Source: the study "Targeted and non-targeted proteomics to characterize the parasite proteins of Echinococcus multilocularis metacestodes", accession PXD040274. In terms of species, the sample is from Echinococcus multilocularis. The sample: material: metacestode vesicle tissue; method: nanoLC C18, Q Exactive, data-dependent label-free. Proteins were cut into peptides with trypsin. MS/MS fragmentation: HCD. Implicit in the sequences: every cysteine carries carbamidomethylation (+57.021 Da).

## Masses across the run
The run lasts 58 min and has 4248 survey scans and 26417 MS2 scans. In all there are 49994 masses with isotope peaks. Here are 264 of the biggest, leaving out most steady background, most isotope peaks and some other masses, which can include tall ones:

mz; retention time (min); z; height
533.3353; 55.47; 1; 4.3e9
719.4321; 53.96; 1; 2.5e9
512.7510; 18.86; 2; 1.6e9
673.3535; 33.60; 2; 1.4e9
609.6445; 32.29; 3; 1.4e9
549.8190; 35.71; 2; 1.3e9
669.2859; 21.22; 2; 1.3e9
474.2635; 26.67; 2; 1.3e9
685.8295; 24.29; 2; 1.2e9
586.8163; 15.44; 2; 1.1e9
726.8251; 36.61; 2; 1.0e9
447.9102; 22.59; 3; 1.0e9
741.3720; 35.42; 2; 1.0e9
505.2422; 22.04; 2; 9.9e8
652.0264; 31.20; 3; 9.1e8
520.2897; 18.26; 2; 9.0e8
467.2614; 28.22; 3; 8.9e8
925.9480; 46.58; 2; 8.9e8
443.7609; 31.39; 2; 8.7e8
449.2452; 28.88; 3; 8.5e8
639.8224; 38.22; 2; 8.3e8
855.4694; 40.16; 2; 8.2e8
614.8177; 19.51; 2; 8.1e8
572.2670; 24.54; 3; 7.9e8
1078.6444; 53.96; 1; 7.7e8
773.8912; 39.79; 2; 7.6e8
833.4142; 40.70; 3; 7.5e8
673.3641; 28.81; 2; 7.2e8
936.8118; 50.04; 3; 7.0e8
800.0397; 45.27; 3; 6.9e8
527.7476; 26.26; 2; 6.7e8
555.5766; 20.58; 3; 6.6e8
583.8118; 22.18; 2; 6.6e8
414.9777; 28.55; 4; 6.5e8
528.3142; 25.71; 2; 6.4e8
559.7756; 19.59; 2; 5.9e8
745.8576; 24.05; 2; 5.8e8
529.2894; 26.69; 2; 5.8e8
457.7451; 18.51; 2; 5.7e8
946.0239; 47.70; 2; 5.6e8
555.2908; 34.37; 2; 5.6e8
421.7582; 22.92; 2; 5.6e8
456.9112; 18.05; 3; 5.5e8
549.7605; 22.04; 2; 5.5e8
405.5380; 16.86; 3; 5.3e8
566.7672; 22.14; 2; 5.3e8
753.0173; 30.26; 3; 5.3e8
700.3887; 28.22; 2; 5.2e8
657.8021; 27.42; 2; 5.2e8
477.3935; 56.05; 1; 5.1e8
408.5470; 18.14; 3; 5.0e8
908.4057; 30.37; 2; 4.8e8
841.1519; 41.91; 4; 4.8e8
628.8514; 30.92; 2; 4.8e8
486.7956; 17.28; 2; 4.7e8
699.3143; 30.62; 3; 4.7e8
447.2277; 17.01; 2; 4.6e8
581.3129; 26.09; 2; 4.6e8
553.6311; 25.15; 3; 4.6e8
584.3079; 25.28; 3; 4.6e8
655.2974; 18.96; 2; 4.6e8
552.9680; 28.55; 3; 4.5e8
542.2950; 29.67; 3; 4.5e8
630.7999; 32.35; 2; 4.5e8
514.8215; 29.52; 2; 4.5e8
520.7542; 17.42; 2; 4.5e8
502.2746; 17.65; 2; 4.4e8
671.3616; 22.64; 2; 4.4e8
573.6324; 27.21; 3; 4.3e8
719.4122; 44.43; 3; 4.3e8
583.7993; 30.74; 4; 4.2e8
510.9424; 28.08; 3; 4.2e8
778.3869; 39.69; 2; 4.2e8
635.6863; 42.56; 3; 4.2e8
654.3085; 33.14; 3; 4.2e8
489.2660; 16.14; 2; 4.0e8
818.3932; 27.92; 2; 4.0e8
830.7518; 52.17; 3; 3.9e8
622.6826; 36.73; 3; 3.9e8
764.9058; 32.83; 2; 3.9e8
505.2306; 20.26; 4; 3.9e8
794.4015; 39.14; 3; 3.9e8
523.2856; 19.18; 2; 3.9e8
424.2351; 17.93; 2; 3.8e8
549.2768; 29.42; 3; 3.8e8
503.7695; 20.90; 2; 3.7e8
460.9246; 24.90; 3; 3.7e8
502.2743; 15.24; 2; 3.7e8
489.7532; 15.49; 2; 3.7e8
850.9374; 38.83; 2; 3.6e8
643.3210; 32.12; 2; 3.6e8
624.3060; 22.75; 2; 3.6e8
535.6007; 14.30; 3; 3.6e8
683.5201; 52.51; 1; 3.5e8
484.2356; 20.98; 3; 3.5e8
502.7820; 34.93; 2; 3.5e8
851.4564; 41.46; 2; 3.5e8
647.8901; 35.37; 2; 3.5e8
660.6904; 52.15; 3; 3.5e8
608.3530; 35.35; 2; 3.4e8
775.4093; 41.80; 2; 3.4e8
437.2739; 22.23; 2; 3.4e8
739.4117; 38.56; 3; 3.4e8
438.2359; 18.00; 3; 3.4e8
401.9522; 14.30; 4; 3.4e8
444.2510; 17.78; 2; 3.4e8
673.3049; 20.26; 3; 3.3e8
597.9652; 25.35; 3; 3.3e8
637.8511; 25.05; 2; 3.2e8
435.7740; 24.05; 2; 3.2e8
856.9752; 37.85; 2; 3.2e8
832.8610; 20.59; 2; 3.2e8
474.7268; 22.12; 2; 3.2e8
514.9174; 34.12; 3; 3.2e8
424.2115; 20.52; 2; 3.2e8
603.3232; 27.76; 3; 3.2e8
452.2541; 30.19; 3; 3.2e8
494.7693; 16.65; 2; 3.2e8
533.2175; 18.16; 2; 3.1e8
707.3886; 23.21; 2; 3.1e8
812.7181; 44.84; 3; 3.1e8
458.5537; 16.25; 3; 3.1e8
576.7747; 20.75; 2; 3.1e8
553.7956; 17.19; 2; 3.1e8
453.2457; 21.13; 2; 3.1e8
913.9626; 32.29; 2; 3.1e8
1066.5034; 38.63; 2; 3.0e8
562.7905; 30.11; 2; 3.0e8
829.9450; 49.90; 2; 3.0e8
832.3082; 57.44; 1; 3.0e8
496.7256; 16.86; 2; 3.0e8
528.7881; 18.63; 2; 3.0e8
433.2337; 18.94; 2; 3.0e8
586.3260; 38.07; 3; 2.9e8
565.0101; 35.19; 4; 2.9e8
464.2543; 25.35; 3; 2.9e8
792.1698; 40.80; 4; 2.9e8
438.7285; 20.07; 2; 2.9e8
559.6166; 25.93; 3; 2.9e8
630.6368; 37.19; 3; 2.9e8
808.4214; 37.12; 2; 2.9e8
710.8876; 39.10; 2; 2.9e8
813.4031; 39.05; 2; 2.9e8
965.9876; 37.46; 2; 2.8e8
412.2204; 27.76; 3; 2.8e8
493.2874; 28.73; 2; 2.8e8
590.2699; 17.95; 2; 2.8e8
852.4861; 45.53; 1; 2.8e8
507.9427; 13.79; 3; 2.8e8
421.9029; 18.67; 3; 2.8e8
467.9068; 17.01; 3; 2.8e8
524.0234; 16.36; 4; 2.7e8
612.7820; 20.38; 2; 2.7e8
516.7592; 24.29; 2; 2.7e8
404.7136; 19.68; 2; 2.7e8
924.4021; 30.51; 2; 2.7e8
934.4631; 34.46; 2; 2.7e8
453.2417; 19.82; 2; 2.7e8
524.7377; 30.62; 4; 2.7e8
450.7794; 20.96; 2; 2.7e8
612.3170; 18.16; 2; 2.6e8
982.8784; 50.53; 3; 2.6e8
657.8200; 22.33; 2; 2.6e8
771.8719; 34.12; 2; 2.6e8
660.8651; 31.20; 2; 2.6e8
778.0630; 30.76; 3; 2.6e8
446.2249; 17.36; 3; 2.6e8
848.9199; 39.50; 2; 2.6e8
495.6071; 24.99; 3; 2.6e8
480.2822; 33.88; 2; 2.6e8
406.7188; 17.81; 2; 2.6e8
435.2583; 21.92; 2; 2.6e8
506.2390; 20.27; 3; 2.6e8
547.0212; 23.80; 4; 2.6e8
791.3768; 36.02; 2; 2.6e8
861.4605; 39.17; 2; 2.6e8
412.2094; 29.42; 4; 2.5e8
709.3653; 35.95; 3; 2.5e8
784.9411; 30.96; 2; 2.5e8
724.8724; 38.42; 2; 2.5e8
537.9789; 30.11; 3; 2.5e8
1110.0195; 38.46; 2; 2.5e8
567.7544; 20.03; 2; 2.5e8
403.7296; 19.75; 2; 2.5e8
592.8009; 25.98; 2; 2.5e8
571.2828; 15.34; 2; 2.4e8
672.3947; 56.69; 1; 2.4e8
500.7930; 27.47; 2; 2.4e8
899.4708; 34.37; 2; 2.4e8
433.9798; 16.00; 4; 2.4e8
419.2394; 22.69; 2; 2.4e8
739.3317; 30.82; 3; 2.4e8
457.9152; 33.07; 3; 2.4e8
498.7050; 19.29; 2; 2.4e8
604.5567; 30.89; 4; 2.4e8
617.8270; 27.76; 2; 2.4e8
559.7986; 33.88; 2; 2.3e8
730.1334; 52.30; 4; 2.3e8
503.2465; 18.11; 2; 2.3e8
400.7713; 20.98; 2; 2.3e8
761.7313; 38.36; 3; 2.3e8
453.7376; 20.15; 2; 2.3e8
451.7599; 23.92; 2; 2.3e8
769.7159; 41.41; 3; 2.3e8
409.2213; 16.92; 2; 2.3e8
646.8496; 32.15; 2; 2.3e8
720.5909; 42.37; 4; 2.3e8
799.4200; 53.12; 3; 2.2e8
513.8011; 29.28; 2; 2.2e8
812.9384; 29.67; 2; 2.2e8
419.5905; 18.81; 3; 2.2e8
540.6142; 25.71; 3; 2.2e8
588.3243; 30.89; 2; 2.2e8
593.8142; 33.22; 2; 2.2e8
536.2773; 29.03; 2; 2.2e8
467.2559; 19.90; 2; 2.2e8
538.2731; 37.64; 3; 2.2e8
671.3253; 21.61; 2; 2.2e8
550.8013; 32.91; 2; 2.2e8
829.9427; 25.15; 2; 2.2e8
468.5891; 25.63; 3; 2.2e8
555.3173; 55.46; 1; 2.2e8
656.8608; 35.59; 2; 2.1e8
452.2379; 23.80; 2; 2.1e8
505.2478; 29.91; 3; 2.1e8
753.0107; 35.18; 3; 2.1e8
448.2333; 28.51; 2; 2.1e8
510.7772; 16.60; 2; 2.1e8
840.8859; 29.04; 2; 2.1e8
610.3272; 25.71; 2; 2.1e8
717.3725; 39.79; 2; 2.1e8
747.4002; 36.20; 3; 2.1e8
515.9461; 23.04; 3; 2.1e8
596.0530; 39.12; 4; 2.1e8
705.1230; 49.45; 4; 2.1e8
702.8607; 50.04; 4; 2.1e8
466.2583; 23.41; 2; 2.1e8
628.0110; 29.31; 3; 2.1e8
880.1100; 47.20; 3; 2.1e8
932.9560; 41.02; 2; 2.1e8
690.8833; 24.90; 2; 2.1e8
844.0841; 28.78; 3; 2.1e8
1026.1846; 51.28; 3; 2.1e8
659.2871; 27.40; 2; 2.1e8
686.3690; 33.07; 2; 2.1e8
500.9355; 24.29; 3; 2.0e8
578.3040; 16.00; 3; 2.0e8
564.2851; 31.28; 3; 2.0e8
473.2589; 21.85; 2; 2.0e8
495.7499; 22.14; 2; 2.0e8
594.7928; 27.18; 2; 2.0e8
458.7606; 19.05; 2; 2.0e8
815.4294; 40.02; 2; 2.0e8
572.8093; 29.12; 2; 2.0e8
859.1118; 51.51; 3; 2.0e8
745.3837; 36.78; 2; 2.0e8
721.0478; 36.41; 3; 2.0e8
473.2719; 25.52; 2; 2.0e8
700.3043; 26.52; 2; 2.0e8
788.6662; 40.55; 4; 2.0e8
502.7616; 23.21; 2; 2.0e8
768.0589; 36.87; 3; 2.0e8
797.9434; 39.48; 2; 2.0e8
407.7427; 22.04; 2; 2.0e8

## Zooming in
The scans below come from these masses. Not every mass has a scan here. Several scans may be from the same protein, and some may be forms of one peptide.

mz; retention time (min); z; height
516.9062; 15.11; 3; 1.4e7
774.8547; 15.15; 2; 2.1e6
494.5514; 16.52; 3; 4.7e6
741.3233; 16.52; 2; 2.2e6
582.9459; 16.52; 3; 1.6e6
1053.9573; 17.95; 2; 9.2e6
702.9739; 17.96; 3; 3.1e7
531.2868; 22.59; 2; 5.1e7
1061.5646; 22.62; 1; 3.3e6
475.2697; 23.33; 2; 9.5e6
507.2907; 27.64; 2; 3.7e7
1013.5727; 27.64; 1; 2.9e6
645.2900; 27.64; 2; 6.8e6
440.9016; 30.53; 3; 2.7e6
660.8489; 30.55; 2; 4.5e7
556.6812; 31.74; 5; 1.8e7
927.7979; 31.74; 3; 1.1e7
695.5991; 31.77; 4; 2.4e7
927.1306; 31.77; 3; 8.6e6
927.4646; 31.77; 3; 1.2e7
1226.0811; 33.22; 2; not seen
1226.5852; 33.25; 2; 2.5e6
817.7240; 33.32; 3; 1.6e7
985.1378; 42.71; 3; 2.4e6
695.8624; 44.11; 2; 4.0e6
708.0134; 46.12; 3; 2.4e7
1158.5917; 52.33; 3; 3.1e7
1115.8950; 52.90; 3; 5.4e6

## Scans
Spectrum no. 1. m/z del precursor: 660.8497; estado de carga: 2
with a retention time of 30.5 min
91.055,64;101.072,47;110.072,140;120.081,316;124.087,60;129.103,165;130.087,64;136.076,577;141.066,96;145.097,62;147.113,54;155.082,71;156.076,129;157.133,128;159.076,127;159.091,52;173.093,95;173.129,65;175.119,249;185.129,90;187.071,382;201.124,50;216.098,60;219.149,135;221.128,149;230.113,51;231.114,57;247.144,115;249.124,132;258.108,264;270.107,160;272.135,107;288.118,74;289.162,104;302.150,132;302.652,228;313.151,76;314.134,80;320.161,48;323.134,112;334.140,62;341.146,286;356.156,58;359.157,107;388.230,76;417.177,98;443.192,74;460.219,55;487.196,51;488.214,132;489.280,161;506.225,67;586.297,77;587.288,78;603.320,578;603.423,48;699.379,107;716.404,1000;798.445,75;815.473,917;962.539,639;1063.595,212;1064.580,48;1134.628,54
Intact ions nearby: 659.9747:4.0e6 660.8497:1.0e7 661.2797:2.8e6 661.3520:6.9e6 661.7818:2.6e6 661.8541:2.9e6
Labelled peaks: y6 at 716.404, y7 at 815.473, y8 at 962.539, y5 at 603.320, b2 at 187.071, immonium F at 120.081, b4-H2O at 341.146, b3 at 258.108, y1 at 175.119, y9 at 1063.595, y4 at 489.280, int. DAT-H2O at 270.107, int. TF-CO at 221.128, int. FV-CO at 219.149, int. TF at 249.124, b5-H2O at 488.214, int. ATF-H2O at 302.150, a2 at 159.076, int. FV at 247.144, y6-NH3 at 699.379, y2-NH3 at 272.135, b4 at 359.157, y2 at 289.162, int. AT at 173.093, b6-H2O at 587.288, y5-NH3 at 586.297, y3 at 388.230, y7-NH3 at 798.445, int. DAT at 288.118, int. AT-H2O at 155.082, b5 at 506.225, int. TV-CO at 173.129, int. AT-CO at 145.097, int. NT at 216.098, int. TF-H2O at 231.114, y10 at 1134.628, a3 at 230.113, int. TV at 201.124, int. ATF at 320.161
Proposed sequence: ADATFVLNTVNR (near certain)
Protein: Expressed conserved protein (EmuJ_000573000, A0A068Y567)

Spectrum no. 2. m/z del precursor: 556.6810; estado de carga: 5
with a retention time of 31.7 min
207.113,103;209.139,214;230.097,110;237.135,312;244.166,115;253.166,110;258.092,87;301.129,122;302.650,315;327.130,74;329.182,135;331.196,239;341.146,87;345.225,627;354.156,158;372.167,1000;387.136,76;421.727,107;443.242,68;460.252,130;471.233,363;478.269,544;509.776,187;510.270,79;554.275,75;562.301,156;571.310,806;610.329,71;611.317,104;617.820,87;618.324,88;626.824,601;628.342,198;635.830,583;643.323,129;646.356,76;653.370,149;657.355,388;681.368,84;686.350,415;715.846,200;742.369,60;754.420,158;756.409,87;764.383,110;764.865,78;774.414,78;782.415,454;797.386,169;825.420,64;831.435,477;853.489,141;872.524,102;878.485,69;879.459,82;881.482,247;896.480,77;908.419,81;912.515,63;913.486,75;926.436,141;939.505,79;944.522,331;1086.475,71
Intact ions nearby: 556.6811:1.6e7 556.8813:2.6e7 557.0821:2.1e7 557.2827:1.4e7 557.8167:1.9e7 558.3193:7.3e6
Labelled peaks: b3 at 372.167, y9^2+ at 571.310, y3 at 345.225, b12^2+ at 626.824, y10^2+ at 635.830, y8^2+ at 478.269, y6 at 686.350, b4 at 471.233, int. HV at 237.135, int. HV-CO at 209.139, y11^2+ at 715.846, b3-H2O at 354.156, b11^2+ at 562.301, y4 at 460.252, b6 at 643.323, int. YH at 301.129, int. PC-CO at 230.097, y7^2+ at 421.727, a2 at 207.113, b12-H2O^2+ 13C at 618.324, b7 at 756.409, int. PGGE at 341.146, int. PC at 258.092, b12-H2O^2+ at 617.820, int. EPC at 387.136, b5-H2O at 554.275, a4 at 443.242, y7-NH3 at 825.420, b8 at 912.515
Proposed sequence: AYHVTAIRPGGEPCEWLRPEDAVR (near certain)
Protein: Expressed conserved protein (EmuJ_000573000, A0A068Y567)

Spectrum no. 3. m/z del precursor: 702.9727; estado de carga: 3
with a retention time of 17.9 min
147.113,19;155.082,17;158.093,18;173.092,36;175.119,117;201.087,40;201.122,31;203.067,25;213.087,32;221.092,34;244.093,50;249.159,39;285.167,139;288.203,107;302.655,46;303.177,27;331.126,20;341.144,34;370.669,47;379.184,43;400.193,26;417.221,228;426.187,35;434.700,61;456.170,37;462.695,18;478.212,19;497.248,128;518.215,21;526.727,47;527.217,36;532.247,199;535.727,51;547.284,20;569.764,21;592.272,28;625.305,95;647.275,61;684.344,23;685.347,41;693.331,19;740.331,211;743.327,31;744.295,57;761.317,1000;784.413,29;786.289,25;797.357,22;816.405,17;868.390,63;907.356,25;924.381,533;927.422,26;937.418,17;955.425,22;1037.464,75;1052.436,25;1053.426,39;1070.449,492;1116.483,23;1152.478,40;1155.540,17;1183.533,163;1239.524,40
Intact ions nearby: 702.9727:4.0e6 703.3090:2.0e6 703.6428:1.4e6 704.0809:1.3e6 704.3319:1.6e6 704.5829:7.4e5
Labelled peaks: y7 at 761.317, y8 at 924.381, b10 at 1070.449, y3 at 417.221, b7 at 740.331, y4 at 532.247, b11 at 1183.533, b3 at 285.167, b5 at 497.248, y1 at 175.119, b6 at 625.305, y9 at 1037.464, b8 at 868.390, y5 at 647.275, b8^2+ at 434.700, y7-NH3 at 744.295, b10^2+ at 535.727, int. DQ at 244.093, b10-H2O^2+ at 526.727, b7^2+ at 370.669, y11 at 1239.524, b10-NH3 at 1053.426, int. PDQD at 456.170, b10-NH3^2+ at 527.217, b8-NH3^2+ at 426.187, int. YG at 221.092, int. PDQ at 341.144, int. PD at 213.087, b11^2+ at 592.272, y2 at 303.177, a9 at 927.422, y3-NH3 at 400.193, int. SD at 203.067, y8-NH3 at 907.356, b10-H2O at 1052.436, b9 at 955.425, int. DQS at 331.126, b9^2+ at 478.212, y1-NH3 at 158.093, y8^2+ at 462.695, b9-H2O at 937.418, a11 at 1155.540
Proposed sequence: AGRPDQDQSDLYGGDDNQR (near certain)
Protein: Expressed conserved protein (EmuJ_000573000, A0A068Y567)

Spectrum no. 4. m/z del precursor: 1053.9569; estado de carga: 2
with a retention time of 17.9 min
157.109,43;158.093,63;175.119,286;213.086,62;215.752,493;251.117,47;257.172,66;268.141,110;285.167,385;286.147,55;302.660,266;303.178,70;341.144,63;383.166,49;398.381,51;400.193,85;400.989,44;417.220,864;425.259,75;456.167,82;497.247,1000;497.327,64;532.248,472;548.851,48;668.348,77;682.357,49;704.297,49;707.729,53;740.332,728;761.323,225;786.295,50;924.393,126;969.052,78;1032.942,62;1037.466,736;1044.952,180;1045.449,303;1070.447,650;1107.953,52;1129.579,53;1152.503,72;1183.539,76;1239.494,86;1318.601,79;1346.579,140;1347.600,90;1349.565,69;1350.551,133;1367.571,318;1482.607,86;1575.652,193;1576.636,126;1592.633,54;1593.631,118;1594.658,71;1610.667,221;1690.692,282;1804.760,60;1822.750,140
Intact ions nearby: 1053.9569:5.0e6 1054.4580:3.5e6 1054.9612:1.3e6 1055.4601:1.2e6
Same neutral mass as scan 3, in a different charge state and at about the same time. Recurring here: that scan's b10, b11, y1, y2, y3, y4, y7 and y9.
Labelled peaks: b5 at 497.247, y3 at 417.220, y9 at 1037.466, b7 at 740.332, b10 at 1070.447, y4 at 532.248, b3 at 285.167, y12 at 1367.571, p-NH3^2+ at 1045.449, y1 at 175.119, b16 at 1690.692, y7 at 761.323, y14 at 1610.667, b15 at 1575.652, p-H2O^2+ at 1044.952, y16 at 1822.750, y12-NH3 at 1350.551, y14-NH3 at 1593.631, b3-NH3 at 268.141, y13 at 1482.607, y3-NH3 at 400.193, b11 at 1183.539, y10 at 1152.503, y2 at 303.178, y12-H2O at 1349.565, a3 at 257.172, y1-NH3 at 158.093, int. PDQ at 341.144, int. PD at 213.086, y2-NH3 at 286.147, y6 at 704.297, y1-H2O at 157.109
Proposed sequence: AGRPDQDQSDLYGGDDNQR (near certain)
Protein: Expressed conserved protein (EmuJ_000573000, A0A068Y567)

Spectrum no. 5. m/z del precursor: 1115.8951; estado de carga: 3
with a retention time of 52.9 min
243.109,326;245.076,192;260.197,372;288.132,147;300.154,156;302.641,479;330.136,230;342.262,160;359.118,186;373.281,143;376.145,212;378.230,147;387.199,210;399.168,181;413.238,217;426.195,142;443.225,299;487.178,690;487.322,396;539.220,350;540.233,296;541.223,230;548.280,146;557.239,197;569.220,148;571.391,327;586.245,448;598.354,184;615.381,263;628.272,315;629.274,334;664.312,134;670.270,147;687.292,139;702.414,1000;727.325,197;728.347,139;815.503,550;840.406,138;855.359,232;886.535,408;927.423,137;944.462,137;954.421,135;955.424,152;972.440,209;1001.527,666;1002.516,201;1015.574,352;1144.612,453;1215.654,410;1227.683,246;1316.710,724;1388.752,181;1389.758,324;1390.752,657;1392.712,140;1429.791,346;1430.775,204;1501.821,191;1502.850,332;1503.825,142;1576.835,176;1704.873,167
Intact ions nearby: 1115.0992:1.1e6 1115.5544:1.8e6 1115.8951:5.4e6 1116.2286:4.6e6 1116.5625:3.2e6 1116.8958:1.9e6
Labelled peaks: y6 at 702.414, y12 at 1316.710, b4 at 487.178, y7 at 815.503, y10 at 1144.612, b5 at 586.245, y11 at 1215.654, y8 at 886.535, y4 at 487.322, y2 at 260.197, y9 at 1015.574, y13 at 1429.791, int. NQ at 243.109, int. NQVT at 443.225, y5 at 615.381, b7-H2O at 855.359, int. VTW at 387.199, b8 at 972.440, b2 at 245.076, b3 at 359.118, y5-NH3 at 598.354, b8-NH3 at 955.424, b5-NH3 at 569.220, int. TW at 288.132, b6-NH3 at 670.270, y3 at 373.281, b6 at 687.292, b8-H2O at 954.421
Proposed sequence: DENQVTWVLNSLDNTWITAEEAISQNILK at M+1 (very likely)
Protein: Expressed conserved protein (EmuJ_000573000, A0A068Y567)

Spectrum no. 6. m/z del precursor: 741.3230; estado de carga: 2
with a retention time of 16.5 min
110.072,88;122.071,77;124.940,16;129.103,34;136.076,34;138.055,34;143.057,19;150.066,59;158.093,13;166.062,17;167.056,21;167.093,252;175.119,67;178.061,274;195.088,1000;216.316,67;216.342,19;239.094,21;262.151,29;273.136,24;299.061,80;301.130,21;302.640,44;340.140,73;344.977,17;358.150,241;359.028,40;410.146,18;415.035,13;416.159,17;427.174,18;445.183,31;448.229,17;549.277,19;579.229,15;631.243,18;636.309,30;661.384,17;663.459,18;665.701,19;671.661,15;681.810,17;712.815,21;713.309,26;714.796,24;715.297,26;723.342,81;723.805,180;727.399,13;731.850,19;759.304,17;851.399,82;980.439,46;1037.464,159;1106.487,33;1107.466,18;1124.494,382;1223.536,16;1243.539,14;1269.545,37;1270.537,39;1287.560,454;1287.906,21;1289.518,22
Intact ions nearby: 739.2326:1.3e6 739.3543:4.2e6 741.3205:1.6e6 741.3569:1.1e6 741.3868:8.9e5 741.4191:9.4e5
Labelled peaks: b2 at 195.088, y11 at 1287.560, y10 at 1124.494, a2 at 167.093, b3 at 358.150, y9 at 1037.464, immonium H at 110.072, y7 at 851.399, y6 at 723.342, b3-H2O at 340.140, y1 at 175.119, y8 at 980.439, y11-NH3 at 1270.537, y11-H2O at 1269.545, immonium Y at 136.076, y10-H2O at 1106.487, b4 at 445.183, y5 at 636.309, y2 at 262.151, int. HY-CO at 273.136, b12-H2O at 1289.518, y12^2+ at 712.815, int. HY at 301.130, y4 at 549.277, b6 at 631.243, b4-H2O at 427.174, y10-NH3 at 1107.466, b7 at 759.304, y3 at 448.229, y1-NH3 at 158.093
Proposed sequence: GHYSGEQSSTWSR (near certain)
Protein: Expressed conserved protein (EmuJ_000573000, A0A068Y567)

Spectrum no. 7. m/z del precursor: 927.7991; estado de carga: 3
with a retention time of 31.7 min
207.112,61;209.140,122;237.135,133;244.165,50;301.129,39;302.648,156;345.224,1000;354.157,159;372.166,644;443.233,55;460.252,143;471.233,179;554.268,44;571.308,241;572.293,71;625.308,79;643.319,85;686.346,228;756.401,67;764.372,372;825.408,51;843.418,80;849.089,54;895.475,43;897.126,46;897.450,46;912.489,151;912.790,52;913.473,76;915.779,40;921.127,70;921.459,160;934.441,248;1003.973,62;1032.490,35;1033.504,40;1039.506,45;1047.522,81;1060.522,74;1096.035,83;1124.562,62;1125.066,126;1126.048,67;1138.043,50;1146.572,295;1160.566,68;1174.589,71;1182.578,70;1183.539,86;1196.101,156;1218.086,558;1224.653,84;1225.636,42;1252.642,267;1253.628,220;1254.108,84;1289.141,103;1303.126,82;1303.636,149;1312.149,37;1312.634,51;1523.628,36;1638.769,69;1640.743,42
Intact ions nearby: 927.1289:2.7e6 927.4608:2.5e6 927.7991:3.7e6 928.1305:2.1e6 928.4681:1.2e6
Labelled peaks: y3 at 345.224, b3 at 372.166, b21^2+ at 1218.086, y12^2+ at 764.372, y20-NH3^2+ at 1146.572, b12 at 1252.642, y16^2+ at 934.441, y9^2+ at 571.308, y6 at 686.346, y10-NH3 at 1253.628, b4 at 471.233, p-NH3^3+ at 921.459, b3-H2O at 354.157, y21-NH3^2+ at 1196.101, b23^2+ 13C at 1303.636, y4 at 460.252, int. HV at 237.135, int. HV-CO at 209.140, b6 at 643.319, a12 at 1224.653, b23^2+ at 1303.126, b18^2+ at 1047.522, b6-H2O at 625.308, y18-NH3^2+ at 1060.522, p-H2O^3+ at 921.127, b15 at 1638.769, b20^2+ at 1160.566, b7 at 756.401, y17-NH3^2+ at 1003.973, a2 at 207.112, y22^3+ at 849.089, b5-H2O at 554.268, b8-NH3 at 895.475, int. YH at 301.129
Proposed sequence: AYHVTAIRPGGEPCEWLRPEDAVR at M+2 (near certain)
Protein: Expressed conserved protein (EmuJ_000573000, A0A068Y567)

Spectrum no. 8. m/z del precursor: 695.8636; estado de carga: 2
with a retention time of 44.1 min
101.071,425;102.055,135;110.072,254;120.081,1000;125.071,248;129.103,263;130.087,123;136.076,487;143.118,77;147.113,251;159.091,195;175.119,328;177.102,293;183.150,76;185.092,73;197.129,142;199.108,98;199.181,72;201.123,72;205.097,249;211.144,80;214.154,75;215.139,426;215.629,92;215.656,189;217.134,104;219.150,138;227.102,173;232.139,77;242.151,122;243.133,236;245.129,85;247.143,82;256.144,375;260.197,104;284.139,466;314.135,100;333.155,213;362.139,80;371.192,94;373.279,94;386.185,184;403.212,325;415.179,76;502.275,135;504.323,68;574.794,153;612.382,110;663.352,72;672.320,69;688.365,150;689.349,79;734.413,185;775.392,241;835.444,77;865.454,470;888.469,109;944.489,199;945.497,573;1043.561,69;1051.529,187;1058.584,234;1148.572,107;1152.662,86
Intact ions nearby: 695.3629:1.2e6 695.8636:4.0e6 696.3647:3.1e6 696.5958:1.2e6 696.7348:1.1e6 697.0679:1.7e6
Labelled peaks: y7 at 865.454, a2 at 215.139, y1-H2O at 129.103, y1 at 147.113, b2 at 243.133, immonium W at 159.091, y8 at 1051.529, y6 at 734.413, y9^2+ at 574.794, immonium E at 102.055, y1-NH3 at 130.087, y9 at 1148.572, y2 at 260.197, y3 at 373.279, int. MTE at 362.139, int. PWM at 415.179, y4 at 504.323
Proposed sequence: LEPWMTEMLLK (very likely)
Protein: N ethylmaleimide sensitive factor attachment (EmuJ_000906800, A0A068YA79)

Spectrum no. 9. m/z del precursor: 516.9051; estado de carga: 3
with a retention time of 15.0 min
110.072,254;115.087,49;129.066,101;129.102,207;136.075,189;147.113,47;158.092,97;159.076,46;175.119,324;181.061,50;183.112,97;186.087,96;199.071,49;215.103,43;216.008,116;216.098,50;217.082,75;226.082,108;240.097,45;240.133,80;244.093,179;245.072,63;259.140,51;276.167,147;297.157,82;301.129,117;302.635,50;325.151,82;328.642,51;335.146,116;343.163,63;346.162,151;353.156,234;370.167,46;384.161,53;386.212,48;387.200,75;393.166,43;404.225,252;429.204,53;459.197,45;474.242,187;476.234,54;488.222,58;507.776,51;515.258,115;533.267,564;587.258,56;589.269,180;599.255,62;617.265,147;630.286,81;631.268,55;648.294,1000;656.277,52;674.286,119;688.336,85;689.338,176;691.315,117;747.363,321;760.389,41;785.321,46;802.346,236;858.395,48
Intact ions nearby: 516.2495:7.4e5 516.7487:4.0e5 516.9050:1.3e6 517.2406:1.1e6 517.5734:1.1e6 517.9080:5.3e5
Labelled peaks: y5 at 648.294, y4 at 533.267, y1 at 175.119, y6 at 747.363, immonium H at 110.072, y3 at 404.225, b7 at 802.346, b3 at 353.156, immonium Y at 136.075, y2 at 276.167, b5 at 617.265, b6 at 674.286, int. HY at 301.129, b3-H2O at 335.146, y4-H2O at 515.258, y1-NH3 at 158.092, int. GQ at 186.087, y5-H2O at 630.286, y3-NH3 at 387.200, b5-H2O at 599.255, y5-NH3 at 631.268, y7-H2O^2+ at 429.204, b6-H2O at 656.277, b6-H2O^2+ at 328.642, y2-NH3 at 259.140, b2 at 216.098, b2-NH3 at 199.071, y7-NH3 at 858.395, y3-H2O at 386.212, int. TG at 159.076, b7-NH3 at 785.321, int. HYTG at 459.197, int. VD at 215.103, b7-NH3^2+ at 393.166
Proposed sequence: SQHYTGQVDEQTR (near certain)
Protein: Expressed conserved protein (EmuJ_000573000, A0A068Y567)
Probable second peptide in the scan: ENVVDGGAGGR, 2+, precursor 515.75. Ions: b2 at 244.093, b3 at 343.163, y6 at 474.242, y7 at 589.269, y8 at 688.336

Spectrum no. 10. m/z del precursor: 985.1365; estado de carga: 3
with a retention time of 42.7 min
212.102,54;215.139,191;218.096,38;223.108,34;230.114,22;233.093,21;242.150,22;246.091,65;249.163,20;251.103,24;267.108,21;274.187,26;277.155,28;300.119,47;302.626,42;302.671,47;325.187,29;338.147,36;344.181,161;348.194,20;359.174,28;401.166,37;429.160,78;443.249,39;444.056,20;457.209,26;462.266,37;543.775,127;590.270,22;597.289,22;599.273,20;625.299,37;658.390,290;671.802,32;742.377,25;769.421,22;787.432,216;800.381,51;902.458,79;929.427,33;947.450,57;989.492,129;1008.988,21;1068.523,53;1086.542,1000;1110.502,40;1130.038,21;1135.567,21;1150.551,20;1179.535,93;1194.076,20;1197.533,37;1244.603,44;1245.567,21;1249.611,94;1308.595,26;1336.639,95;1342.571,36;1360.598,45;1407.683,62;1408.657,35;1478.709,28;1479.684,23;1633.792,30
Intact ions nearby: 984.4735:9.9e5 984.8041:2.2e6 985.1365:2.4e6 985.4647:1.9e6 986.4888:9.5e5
Labelled peaks: y10 at 1086.542, y6 at 658.390, y7 at 787.432, b2 at 215.139, b3 at 344.181, y9 at 989.492, y10^2+ at 543.775, y12 at 1336.639, y11 at 1249.611, b11-H2O at 1179.535, y8 at 902.458, int. PSDE at 429.160, y13 at 1407.683, b9 at 947.450, int. AAS-H2O at 212.102, y10-H2O at 1068.523, b8 at 800.381, int. PSD at 300.119, b12 at 1360.598, b10 at 1110.502, b4 at 443.249, y4 at 462.266, y11^2+ at 625.299, b11 at 1197.533, int. EVGD at 401.166, int. YS-CO at 223.108, b9-H2O at 929.427, y14 at 1478.709, int. YL at 277.155, y2 at 274.187, int. YS at 251.103, y7-H2O at 769.421, int. AAS at 230.114, b6-H2O at 597.289, int. YS-H2O at 233.093, int. YLA at 348.194
Proposed sequence: TLEVGDGQFYSYLAASYPSDEPVSTVR at M+2 (near certain)
Protein: Expressed conserved protein (EmuJ_000573000, A0A068Y567)

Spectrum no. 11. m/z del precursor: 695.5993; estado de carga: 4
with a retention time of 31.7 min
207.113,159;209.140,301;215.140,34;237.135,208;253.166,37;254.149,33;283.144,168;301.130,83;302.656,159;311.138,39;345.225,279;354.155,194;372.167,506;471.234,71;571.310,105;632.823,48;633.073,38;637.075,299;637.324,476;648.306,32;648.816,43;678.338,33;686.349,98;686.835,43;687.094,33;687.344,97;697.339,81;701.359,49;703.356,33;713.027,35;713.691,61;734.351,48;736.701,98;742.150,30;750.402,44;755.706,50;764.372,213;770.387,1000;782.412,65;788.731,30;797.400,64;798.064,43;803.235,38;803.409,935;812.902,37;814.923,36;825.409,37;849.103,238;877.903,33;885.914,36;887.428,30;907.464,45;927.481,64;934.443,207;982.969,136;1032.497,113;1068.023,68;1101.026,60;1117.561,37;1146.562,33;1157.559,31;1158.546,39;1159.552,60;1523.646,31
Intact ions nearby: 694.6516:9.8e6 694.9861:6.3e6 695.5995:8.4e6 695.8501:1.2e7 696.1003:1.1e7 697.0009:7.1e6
The same neutral mass as scan 2, in a different charge state and at about the same time. The peaks in common include scan 2's b3, b4, y3, y6 and y9^2+.
Labelled peaks: y20^3+ at 770.387, y21^3+ at 803.409, b3 at 372.167, y22^4+ 13C at 637.324, int. HV-CO at 209.140, y22^4+ at 637.075, y3 at 345.225, y22^3+ at 849.103, y12^2+ at 764.372, int. HV at 237.135, y16^2+ at 934.443, b3-H2O at 354.155, a2 at 207.113, y9^2+ at 571.310, y19^3+ at 736.701, y6 at 686.349, int. YH at 301.130, b4 at 471.234, y15^2+ at 885.914, y18^3+ at 713.027, y20-NH3^2+ at 1146.562
Proposed sequence: AYHVTAIRPGGEPCEWLRPEDAVR (very likely)
Protein: Expressed conserved protein (EmuJ_000573000, A0A068Y567)

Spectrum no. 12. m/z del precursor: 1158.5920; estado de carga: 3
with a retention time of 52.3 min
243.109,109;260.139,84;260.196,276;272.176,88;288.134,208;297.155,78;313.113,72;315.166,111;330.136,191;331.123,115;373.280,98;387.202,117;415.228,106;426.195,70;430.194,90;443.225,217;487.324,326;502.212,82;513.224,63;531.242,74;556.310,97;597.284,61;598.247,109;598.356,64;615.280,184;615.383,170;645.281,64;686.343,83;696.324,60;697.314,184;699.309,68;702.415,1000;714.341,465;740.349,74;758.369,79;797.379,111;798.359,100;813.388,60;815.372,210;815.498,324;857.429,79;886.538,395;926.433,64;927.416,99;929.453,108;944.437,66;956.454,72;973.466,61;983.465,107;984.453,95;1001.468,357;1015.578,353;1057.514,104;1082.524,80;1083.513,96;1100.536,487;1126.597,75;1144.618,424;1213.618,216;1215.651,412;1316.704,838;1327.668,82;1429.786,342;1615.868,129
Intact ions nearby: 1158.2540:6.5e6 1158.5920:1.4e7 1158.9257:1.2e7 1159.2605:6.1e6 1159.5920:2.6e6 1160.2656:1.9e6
Labelled peaks: y6 at 702.415, y12 at 1316.704, b9 at 1100.536, b6 at 714.341, y10 at 1144.618, y11 at 1215.651, y8 at 886.538, b8 at 1001.468, y9 at 1015.578, y13 at 1429.786, y4 at 487.324, y7 at 815.498, y2 at 260.196, int. NQVT at 443.225, b10 at 1213.618, int. TW at 288.134, b6-NH3 at 697.314, y5 at 615.383, y14 at 1615.868, int. VTW at 387.202, int. DNT at 331.123, b7-H2O at 797.379, int. LNS at 315.166, b5-NH3 at 598.247, int. NQ at 243.109, b16^2+ at 929.453, b8-H2O at 983.465, b7-NH3 at 798.359, y3 at 373.280, b9-NH3 at 1083.513, int. NSLD at 430.194, int. TW-CO at 260.139, a6 at 686.343, b11 at 1327.668, b9-H2O at 1082.524, int. LNS-H2O at 297.155, int. DNT-H2O at 313.113, y5-NH3 at 598.356, b6-H2O at 696.324, b14-NH3^2+ at 813.388
Proposed sequence: KDENQVTWVLNSLDNTWITAEEAISQNILK at M+1 (near certain)
Protein: Expressed conserved protein (EmuJ_000573000, A0A068Y567)

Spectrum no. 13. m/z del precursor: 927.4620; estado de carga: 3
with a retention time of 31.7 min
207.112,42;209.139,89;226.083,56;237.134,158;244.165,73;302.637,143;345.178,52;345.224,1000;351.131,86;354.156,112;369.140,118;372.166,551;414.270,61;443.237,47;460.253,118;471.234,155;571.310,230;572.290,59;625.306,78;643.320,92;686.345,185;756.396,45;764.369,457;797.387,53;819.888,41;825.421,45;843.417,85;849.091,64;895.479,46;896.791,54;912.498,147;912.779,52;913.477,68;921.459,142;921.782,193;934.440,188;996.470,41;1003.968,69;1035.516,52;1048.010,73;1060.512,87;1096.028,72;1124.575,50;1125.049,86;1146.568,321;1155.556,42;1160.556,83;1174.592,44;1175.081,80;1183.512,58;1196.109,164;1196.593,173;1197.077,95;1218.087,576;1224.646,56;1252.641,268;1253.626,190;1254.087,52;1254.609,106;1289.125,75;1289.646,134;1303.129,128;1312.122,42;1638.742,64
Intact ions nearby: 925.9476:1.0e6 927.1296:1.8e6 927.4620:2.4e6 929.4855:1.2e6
Labelled peaks: y3 at 345.224, b21^2+ at 1218.087, b3 at 372.166, y12^2+ at 764.369, y20-NH3^2+ at 1146.568, b12 at 1252.641, y9^2+ at 571.310, y10-NH3 at 1253.626, y16^2+ at 934.440, y6 at 686.345, y21-NH3^2+ at 1196.109, int. HV at 237.134, b4 at 471.234, b8 at 912.498, p-NH3^3+ at 921.459, b23^2+ at 1303.129, y4 at 460.253, b3-H2O at 354.156, b6 at 643.320, int. HV-CO at 209.139, y18-NH3^2+ at 1060.512, b20^2+ at 1160.556, b6-H2O at 625.306, y17-NH3^2+ at 1003.968, y22^3+ at 849.091, b5 at 572.290, a12 at 1224.646, y9-NH3 at 1124.575, a4 at 443.237, b8-NH3 at 895.479, y7-NH3 at 825.421, b7 at 756.396, a2 at 207.112, b15^2+ at 819.888
Proposed sequence: AYHVTAIRPGGEPCEWLRPEDAVR at M+1 (near certain)
Protein: Expressed conserved protein (EmuJ_000573000, A0A068Y567)

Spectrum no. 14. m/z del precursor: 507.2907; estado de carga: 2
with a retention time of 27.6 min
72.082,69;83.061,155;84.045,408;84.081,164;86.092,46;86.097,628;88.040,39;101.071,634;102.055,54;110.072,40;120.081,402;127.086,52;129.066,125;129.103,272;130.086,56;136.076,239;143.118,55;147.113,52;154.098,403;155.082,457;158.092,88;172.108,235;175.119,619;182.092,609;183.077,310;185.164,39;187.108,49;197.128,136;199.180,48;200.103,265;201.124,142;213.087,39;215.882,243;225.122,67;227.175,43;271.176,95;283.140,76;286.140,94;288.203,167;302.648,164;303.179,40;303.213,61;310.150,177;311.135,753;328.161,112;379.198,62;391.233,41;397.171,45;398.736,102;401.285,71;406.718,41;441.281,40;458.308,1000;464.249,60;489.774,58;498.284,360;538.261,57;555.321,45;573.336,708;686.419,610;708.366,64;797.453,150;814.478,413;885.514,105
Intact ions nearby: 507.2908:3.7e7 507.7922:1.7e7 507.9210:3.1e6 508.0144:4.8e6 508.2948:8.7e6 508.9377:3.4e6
Labelled peaks: y4 at 458.308, b3-NH3 at 311.135, y5 at 573.336, a1 at 101.071, immonium L/I at 86.097, y1 at 175.119, y6 at 686.419, b2-H2O at 182.092, y7 at 814.478, immonium Q-NH3 at 84.045, p-H2O^2+ at 498.284, b2-NH3 at 183.077, b2 at 200.103, a2 at 172.108, b3-H2O at 310.150, y2 at 288.203, y7-NH3 at 797.453, b3 at 328.161, y8 at 885.514, y7-H2O^2+ at 398.736, y2-NH3 at 271.176, int. LDG at 286.140, y1-NH3 at 158.092, y3 at 401.285, b7-H2O at 708.366, b5-H2O at 538.261, int. LI-CO at 199.180, y5-H2O at 555.321, int. LI at 227.175, y4-NH3 at 441.281, immonium D at 88.040
Proposed sequence: QAQLDGLIR (near certain)
Protein: Expressed conserved protein (EmuJ_000573000, A0A068Y567)

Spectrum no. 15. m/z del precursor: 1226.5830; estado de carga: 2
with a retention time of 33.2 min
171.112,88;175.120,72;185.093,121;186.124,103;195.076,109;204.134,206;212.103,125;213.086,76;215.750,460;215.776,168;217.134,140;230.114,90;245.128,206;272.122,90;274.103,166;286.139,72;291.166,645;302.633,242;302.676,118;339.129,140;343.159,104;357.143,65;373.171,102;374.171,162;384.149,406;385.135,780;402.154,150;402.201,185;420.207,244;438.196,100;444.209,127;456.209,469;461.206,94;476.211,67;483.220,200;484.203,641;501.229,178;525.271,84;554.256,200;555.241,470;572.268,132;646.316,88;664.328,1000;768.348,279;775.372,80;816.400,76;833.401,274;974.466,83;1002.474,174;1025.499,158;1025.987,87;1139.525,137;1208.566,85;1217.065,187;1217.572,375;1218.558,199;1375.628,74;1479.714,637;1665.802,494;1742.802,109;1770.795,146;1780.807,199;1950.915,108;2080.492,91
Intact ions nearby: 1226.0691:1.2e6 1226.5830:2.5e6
Labelled peaks: y6 at 664.328, b4-NH3 at 385.135, y3 at 291.166, b5-NH3 at 484.203, y13 at 1479.714, y14 at 1665.802, b6-NH3 at 555.241, b4-H2O at 384.149, p-NH3^2+ at 1217.572, b8-H2O at 768.348, y14^2+ at 833.401, y4 at 420.207, int. PF at 245.128, y2 at 204.134, b5-H2O at 483.220, b6-H2O at 554.256, y15 at 1780.807, p-H2O^2+ at 1217.065, y4-H2O at 402.201, b5 at 501.229, int. TGD at 274.103, int. PFE at 374.171, y18^2+ at 1025.499, b4 at 402.154, b16-NH3 at 1770.795, int. PF-CO at 217.134, y10 at 1139.525, b6 at 572.268, b2-H2O at 212.103, int. PS at 185.093, y17 at 1950.915, int. GDVA at 343.159, y2-H2O at 186.124, int. TGDV at 373.171, int. GDV at 272.122, b2 at 230.114, int. VA at 171.112, y6-H2O at 646.316, y7-NH3 at 775.372, b2-NH3 at 213.086, int. DVA at 286.139, int. PSYQ at 476.211
Proposed sequence: QTGDVAVDWPSRPSYQPFESGK at M+1 (near certain)
Protein: Expressed conserved protein (EmuJ_000573000, A0A068Y567)

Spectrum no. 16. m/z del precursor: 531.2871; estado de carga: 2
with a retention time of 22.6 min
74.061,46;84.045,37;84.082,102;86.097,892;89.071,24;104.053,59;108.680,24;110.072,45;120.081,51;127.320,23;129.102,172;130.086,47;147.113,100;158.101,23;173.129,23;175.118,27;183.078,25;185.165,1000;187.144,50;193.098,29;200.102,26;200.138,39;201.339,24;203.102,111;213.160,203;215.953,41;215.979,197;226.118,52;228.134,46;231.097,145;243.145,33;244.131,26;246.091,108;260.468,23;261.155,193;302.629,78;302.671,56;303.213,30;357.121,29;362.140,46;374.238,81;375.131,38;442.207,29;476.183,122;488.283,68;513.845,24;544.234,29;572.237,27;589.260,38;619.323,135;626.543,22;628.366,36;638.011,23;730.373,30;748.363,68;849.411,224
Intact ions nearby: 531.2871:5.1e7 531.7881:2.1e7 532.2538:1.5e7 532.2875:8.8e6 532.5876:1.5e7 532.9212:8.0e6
Labelled peaks: a2 at 185.165, immonium L/I at 86.097, y7 at 849.411, b2 at 213.160, y2 at 261.155, y1-H2O at 129.102, int. TE at 231.097, y5 at 619.323, int. TEMN at 476.183, int. TE-CO at 203.102, int. MN at 246.091, immonium K-NH3 at 84.082, y1 at 147.113, y3 at 374.238, y6 at 748.363, y4 at 488.283, immonium M at 104.053, y1-NH3 at 130.086, int. NI at 228.134, immonium T at 74.061, int. TEM at 362.140, int. NI-CO at 200.138, int. EMN at 375.131, immonium E-H2O at 84.045, y2-H2O at 243.145, int. EMN-H2O at 357.121, y2-NH3 at 244.131
Proposed sequence: LVTEMNINK (near certain)
Protein: Expressed conserved protein (EmuJ_000573000, A0A068Y567)

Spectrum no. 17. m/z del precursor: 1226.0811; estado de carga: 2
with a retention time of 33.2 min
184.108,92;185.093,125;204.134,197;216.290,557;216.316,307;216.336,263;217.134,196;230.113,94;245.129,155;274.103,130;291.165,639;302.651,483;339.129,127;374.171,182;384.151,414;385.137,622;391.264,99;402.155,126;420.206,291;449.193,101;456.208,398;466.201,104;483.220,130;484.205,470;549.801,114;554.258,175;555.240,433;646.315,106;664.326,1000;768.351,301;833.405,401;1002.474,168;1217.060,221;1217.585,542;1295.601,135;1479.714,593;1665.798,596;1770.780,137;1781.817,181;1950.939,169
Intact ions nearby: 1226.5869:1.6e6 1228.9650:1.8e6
Labelled peaks: y6 at 664.326, y3 at 291.165, b4-NH3 at 385.137, y14 at 1665.798, y13 at 1479.714, b5-NH3 at 484.205, b6-NH3 at 555.240, b4-H2O at 384.151, y14^2+ at 833.405, b8-H2O at 768.351, y4 at 420.206, p-H2O^2+ at 1217.060, y2 at 204.134, int. PF-CO at 217.134, int. PFE at 374.171, b6-H2O at 554.258, y17 at 1950.939, int. PF at 245.129, b16-NH3 at 1770.780, b12-NH3 at 1295.601, int. TGD at 274.103, b5-H2O at 483.220, b4 at 402.155, int. PS at 185.093, y6-H2O at 646.315, b2 at 230.113
Proposed sequence: QTGDVAVDWPSRPSYQPFESGK (very likely)
Protein: Expressed conserved protein (EmuJ_000573000, A0A068Y567)

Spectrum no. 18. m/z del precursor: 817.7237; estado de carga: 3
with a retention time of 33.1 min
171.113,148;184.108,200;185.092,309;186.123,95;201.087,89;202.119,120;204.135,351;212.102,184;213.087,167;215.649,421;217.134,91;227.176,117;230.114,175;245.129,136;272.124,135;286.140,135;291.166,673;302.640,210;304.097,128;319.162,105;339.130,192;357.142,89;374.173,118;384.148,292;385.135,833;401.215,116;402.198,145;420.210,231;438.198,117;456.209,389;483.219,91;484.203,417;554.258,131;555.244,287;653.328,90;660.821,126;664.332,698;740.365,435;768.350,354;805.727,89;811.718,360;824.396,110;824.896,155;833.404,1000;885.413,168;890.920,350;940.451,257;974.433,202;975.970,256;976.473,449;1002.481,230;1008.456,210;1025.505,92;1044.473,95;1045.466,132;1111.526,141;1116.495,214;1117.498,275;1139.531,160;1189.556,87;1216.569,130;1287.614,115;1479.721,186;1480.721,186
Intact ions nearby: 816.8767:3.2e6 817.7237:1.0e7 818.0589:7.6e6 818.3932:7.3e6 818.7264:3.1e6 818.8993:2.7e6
Same neutral mass as scan 17, in a different charge state and at about the same time. Recurring here: scan 17's b2, y2, y3, y4, y6, y13 and y14^2+.
Labelled peaks: y14^2+ at 833.404, b4-NH3 at 385.135, y6 at 664.332, y3 at 291.166, y17^2+ 13C at 976.473, y13^2+ at 740.365, b5-NH3 at 484.203, p-H2O^3+ at 811.718, b8-H2O at 768.350, y2 at 204.135, y15^2+ at 890.920, int. PS at 185.092, b4-H2O at 384.148, b6-NH3 at 555.244, y16^2+ at 940.451, y17^2+ at 975.970, y4 at 420.210, y13 at 1479.721, y13 13C at 1480.721, b2-H2O at 212.102, b2 at 230.114, b16-H2O^2+ at 885.413, b2-NH3 at 213.087, y10 at 1139.531, y14-NH3^2+ at 824.896, int. VA at 171.113, y4-H2O at 402.198, y20^2+ at 1111.526, int. PF at 245.129, int. DVA at 286.140, int. GDV at 272.124, b6-H2O at 554.258, a2 at 202.119, int. PFE at 374.173, y14-H2O^2+ at 824.396, y2-H2O at 186.123, y18^2+ at 1025.505, int. PF-CO at 217.134, b5-H2O at 483.219, b7-H2O at 653.328
Proposed sequence: QTGDVAVDWPSRPSYQPFESGK (near certain)
Protein: Expressed conserved protein (EmuJ_000573000, A0A068Y567)

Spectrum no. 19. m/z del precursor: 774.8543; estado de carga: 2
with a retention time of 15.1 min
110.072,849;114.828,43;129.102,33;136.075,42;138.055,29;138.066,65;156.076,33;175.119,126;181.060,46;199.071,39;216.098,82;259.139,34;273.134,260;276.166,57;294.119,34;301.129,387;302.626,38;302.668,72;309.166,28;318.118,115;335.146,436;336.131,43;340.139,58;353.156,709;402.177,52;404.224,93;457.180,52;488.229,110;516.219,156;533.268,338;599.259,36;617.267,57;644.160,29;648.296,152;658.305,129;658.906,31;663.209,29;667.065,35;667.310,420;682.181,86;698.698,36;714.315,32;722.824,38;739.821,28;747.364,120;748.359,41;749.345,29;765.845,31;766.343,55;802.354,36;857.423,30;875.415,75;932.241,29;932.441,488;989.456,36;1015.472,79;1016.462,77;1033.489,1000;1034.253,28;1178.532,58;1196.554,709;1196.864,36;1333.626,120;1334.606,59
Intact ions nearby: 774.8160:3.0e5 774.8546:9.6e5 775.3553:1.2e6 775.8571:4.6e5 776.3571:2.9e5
The same neutral mass as scan 9, at another charge and at about the same time. Shared peaks include that scan's b5, b7, y1, y2, y3, y4, y5 and y6.
Labelled peaks: y9 at 1033.489, immonium H at 110.072, b3 at 353.156, y10 at 1196.554, y8 at 932.441, b3-H2O at 335.146, y11^2+ at 667.310, int. HY at 301.129, y4 at 533.268, int. HY-CO at 273.134, b4 at 516.219, y5 at 648.296, y11-H2O^2+ at 658.305, y1 at 175.119, y6 at 747.364, y3 at 404.224, b2 at 216.098, y9-H2O at 1015.472, y7 at 875.415, y10-H2O at 1178.532, b5 at 617.267, y2 at 276.166, p-NH3^2+ at 766.343, int. HYT at 402.177, b3-NH3 at 336.131, immonium Y at 136.075, b2-NH3 at 199.071, y12-NH3^2+ at 722.824, b5-H2O at 599.259, b7 at 802.354, y2-NH3 at 259.139, p-H2O^2+ at 765.845
Proposed sequence: SQHYTGQVDEQTR (near certain)
Protein: Expressed conserved protein (EmuJ_000573000, A0A068Y567)

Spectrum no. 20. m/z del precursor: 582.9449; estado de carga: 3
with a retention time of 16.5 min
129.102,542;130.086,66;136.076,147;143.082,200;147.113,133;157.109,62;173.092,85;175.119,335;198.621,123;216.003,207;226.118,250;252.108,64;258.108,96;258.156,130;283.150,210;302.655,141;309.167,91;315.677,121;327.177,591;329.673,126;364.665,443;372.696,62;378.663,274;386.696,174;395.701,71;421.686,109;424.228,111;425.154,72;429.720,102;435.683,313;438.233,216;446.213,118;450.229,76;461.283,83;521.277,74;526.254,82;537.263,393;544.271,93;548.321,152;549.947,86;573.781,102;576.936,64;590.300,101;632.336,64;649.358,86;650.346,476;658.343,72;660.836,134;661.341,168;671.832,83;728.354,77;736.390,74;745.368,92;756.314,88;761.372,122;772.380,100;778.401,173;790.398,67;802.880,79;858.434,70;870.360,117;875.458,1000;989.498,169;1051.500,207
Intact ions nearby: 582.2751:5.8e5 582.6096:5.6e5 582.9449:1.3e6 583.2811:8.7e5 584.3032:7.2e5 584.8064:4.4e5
Labelled peaks: y1-H2O at 129.102, y10 at 1051.500, b2 at 143.082, y5 at 548.321, immonium Y at 136.076, y1 at 147.113, y11^2+ at 590.300, b3 at 258.108, y13^2+ at 745.368, y6 at 649.358, y4 at 461.283, y12^2+ at 671.832, y10^2+ at 526.254, y14^2+ at 802.880, y7 at 736.390, y1-NH3 at 130.086, y6-NH3 at 632.336
Proposed sequence: AADFYKGEESTSSARK (very likely)
Protein: N ethylmaleimide sensitive factor attachment (EmuJ_000906800, A0A068YA79)

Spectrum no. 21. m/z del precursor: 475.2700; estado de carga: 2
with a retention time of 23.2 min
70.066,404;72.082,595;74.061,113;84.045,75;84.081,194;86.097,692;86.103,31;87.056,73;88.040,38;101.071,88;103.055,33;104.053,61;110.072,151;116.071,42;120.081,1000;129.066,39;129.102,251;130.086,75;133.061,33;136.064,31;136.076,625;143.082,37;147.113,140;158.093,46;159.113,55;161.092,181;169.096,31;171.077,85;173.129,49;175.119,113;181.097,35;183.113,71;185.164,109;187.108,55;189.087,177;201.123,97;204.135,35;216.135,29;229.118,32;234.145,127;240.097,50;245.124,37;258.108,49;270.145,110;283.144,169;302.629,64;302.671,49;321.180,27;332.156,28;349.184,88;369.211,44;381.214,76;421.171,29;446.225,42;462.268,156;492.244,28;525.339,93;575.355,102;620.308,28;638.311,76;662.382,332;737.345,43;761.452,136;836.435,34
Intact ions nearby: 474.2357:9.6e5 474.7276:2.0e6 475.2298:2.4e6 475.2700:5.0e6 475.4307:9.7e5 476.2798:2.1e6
Labelled peaks: immonium L/I at 86.097, immonium V at 72.082, y6 at 662.382, a2 at 161.092, b2 at 189.087, y4 at 462.268, y7 at 761.452, a1 at 74.061, y1 at 175.119, b3-H2O at 270.145, y5 at 575.355, y3 at 349.184, b2-H2O at 171.077, y1-NH3 at 158.093, y2-NH3 at 245.124, y3-NH3 at 332.156
Proposed sequence: TSVSLLSSR (near certain)
Protein: Expressed conserved protein (EmuJ_000573000, A0A068Y567)

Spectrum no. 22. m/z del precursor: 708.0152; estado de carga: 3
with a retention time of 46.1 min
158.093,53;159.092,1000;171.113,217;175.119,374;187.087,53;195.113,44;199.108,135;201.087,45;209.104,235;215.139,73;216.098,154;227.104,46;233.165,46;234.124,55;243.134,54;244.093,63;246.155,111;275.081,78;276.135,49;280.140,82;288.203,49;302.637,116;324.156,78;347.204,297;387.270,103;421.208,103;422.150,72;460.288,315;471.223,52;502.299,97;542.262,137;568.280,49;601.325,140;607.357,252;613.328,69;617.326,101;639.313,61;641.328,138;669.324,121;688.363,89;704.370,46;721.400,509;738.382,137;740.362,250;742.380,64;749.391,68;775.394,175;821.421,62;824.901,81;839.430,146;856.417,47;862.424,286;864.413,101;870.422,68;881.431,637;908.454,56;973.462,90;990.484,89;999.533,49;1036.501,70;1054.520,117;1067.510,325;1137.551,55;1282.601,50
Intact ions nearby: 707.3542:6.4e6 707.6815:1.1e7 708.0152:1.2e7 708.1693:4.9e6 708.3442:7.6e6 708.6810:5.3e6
Labelled peaks: immonium W at 159.092, y7 at 881.431, y6 at 721.400, y1 at 175.119, y8 at 1067.510, y4 at 460.288, y3 at 347.204, y5 at 607.357, b7 at 740.362, a2 at 171.113, int. SQ at 216.098, b8 at 839.430, a6 at 641.328, int. PPEFA at 542.262, b2 at 199.108, b6 at 669.324, b10 at 1054.520, y2 at 246.155, int. PPPE at 421.208, int. CN at 275.081, int. PPE at 324.156, int. LT at 215.139, int. CNF at 422.150, b10-H2O at 1036.501, b8-H2O at 821.421, int. PPPEFA at 639.313, b9-H2O at 908.454, y1-NH3 at 158.093, int. PPEF at 471.223, y10 at 1282.601, int. PPPEF at 568.280, int. PE at 227.104, y6-NH3 at 704.370, int. PP at 195.113
Proposed sequence: TPPPEFAVSQWCNFLTAR at M+1 (near certain)
Protein: Expressed conserved protein (EmuJ_000573000, A0A068Y567)

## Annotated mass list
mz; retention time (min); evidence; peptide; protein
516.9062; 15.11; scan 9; SQHYTGQVDEQTR; Expressed conserved protein (A0A068Y567)
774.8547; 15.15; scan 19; SQHYTGQVDEQTR; Expressed conserved protein (A0A068Y567)
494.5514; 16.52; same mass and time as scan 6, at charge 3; GHYSGEQSSTWSR; Expressed conserved protein (A0A068Y567)
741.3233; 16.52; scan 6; GHYSGEQSSTWSR; Expressed conserved protein (A0A068Y567)
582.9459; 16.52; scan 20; AADFYKGEESTSSARK; N ethylmaleimide sensitive factor attachment (A0A068YA79)
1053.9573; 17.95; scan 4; AGRPDQDQSDLYGGDDNQR; Expressed conserved protein (A0A068Y567)
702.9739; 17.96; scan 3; AGRPDQDQSDLYGGDDNQR; Expressed conserved protein (A0A068Y567)
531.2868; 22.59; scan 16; LVTEMNINK; Expressed conserved protein (A0A068Y567)
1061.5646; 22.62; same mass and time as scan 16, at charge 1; LVTEMNINK; Expressed conserved protein (A0A068Y567)
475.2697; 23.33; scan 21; TSVSLLSSR; Expressed conserved protein (A0A068Y567)
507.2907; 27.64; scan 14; QAQLDGLIR; Expressed conserved protein (A0A068Y567)
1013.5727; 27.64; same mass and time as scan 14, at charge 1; QAQLDGLIR; Expressed conserved protein (A0A068Y567)
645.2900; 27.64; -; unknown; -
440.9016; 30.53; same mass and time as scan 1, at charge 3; ADATFVLNTVNR; Expressed conserved protein (A0A068Y567)
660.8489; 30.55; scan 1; ADATFVLNTVNR; Expressed conserved protein (A0A068Y567)
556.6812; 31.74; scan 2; AYHVTAIRPGGEPCEWLRPEDAVR; Expressed conserved protein (A0A068Y567)
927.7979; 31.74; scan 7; AYHVTAIRPGGEPCEWLRPEDAVR at M+2; Expressed conserved protein (A0A068Y567)
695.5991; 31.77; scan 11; AYHVTAIRPGGEPCEWLRPEDAVR; Expressed conserved protein (A0A068Y567)
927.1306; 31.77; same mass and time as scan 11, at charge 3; AYHVTAIRPGGEPCEWLRPEDAVR; Expressed conserved protein (A0A068Y567)
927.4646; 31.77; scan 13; AYHVTAIRPGGEPCEWLRPEDAVR at M+1; Expressed conserved protein (A0A068Y567)
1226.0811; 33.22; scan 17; QTGDVAVDWPSRPSYQPFESGK; Expressed conserved protein (A0A068Y567)
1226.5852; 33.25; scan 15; QTGDVAVDWPSRPSYQPFESGK at M+1; Expressed conserved protein (A0A068Y567)
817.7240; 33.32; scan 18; QTGDVAVDWPSRPSYQPFESGK; Expressed conserved protein (A0A068Y567)
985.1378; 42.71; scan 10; TLEVGDGQFYSYLAASYPSDEPVSTVR at M+2; Expressed conserved protein (A0A068Y567)
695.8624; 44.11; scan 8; LEPWMTEMLLK; N ethylmaleimide sensitive factor attachment (A0A068YA79)
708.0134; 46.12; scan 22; TPPPEFAVSQWCNFLTAR at M+1; Expressed conserved protein (A0A068Y567)
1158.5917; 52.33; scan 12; KDENQVTWVLNSLDNTWITAEEAISQNILK at M+1; Expressed conserved protein (A0A068Y567)
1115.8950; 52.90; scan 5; DENQVTWVLNSLDNTWITAEEAISQNILK at M+1; Expressed conserved protein (A0A068Y567)

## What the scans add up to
- Scans 1, 2, 3, 4, 5, 6, 7, 9, 10, 11, 12, 13, 14, 15, 16, 17, 18, 19, 21 and 22: 13 peptides of Expressed conserved protein (EmuJ_000573000, A0A068Y567). These scans cover residues 2868-2879, 2886-2924, 2948-2971, 2978-3017, 3024-3032, 3051-3078, 3162-3188 and 3203-3228 of its 3245 residues.
- Scans 8 and 20: 2 peptides of N ethylmaleimide sensitive factor attachment (EmuJ_000906800, A0A068YA79). These scans cover residues 145-160 and 269-279 of its 291 residues.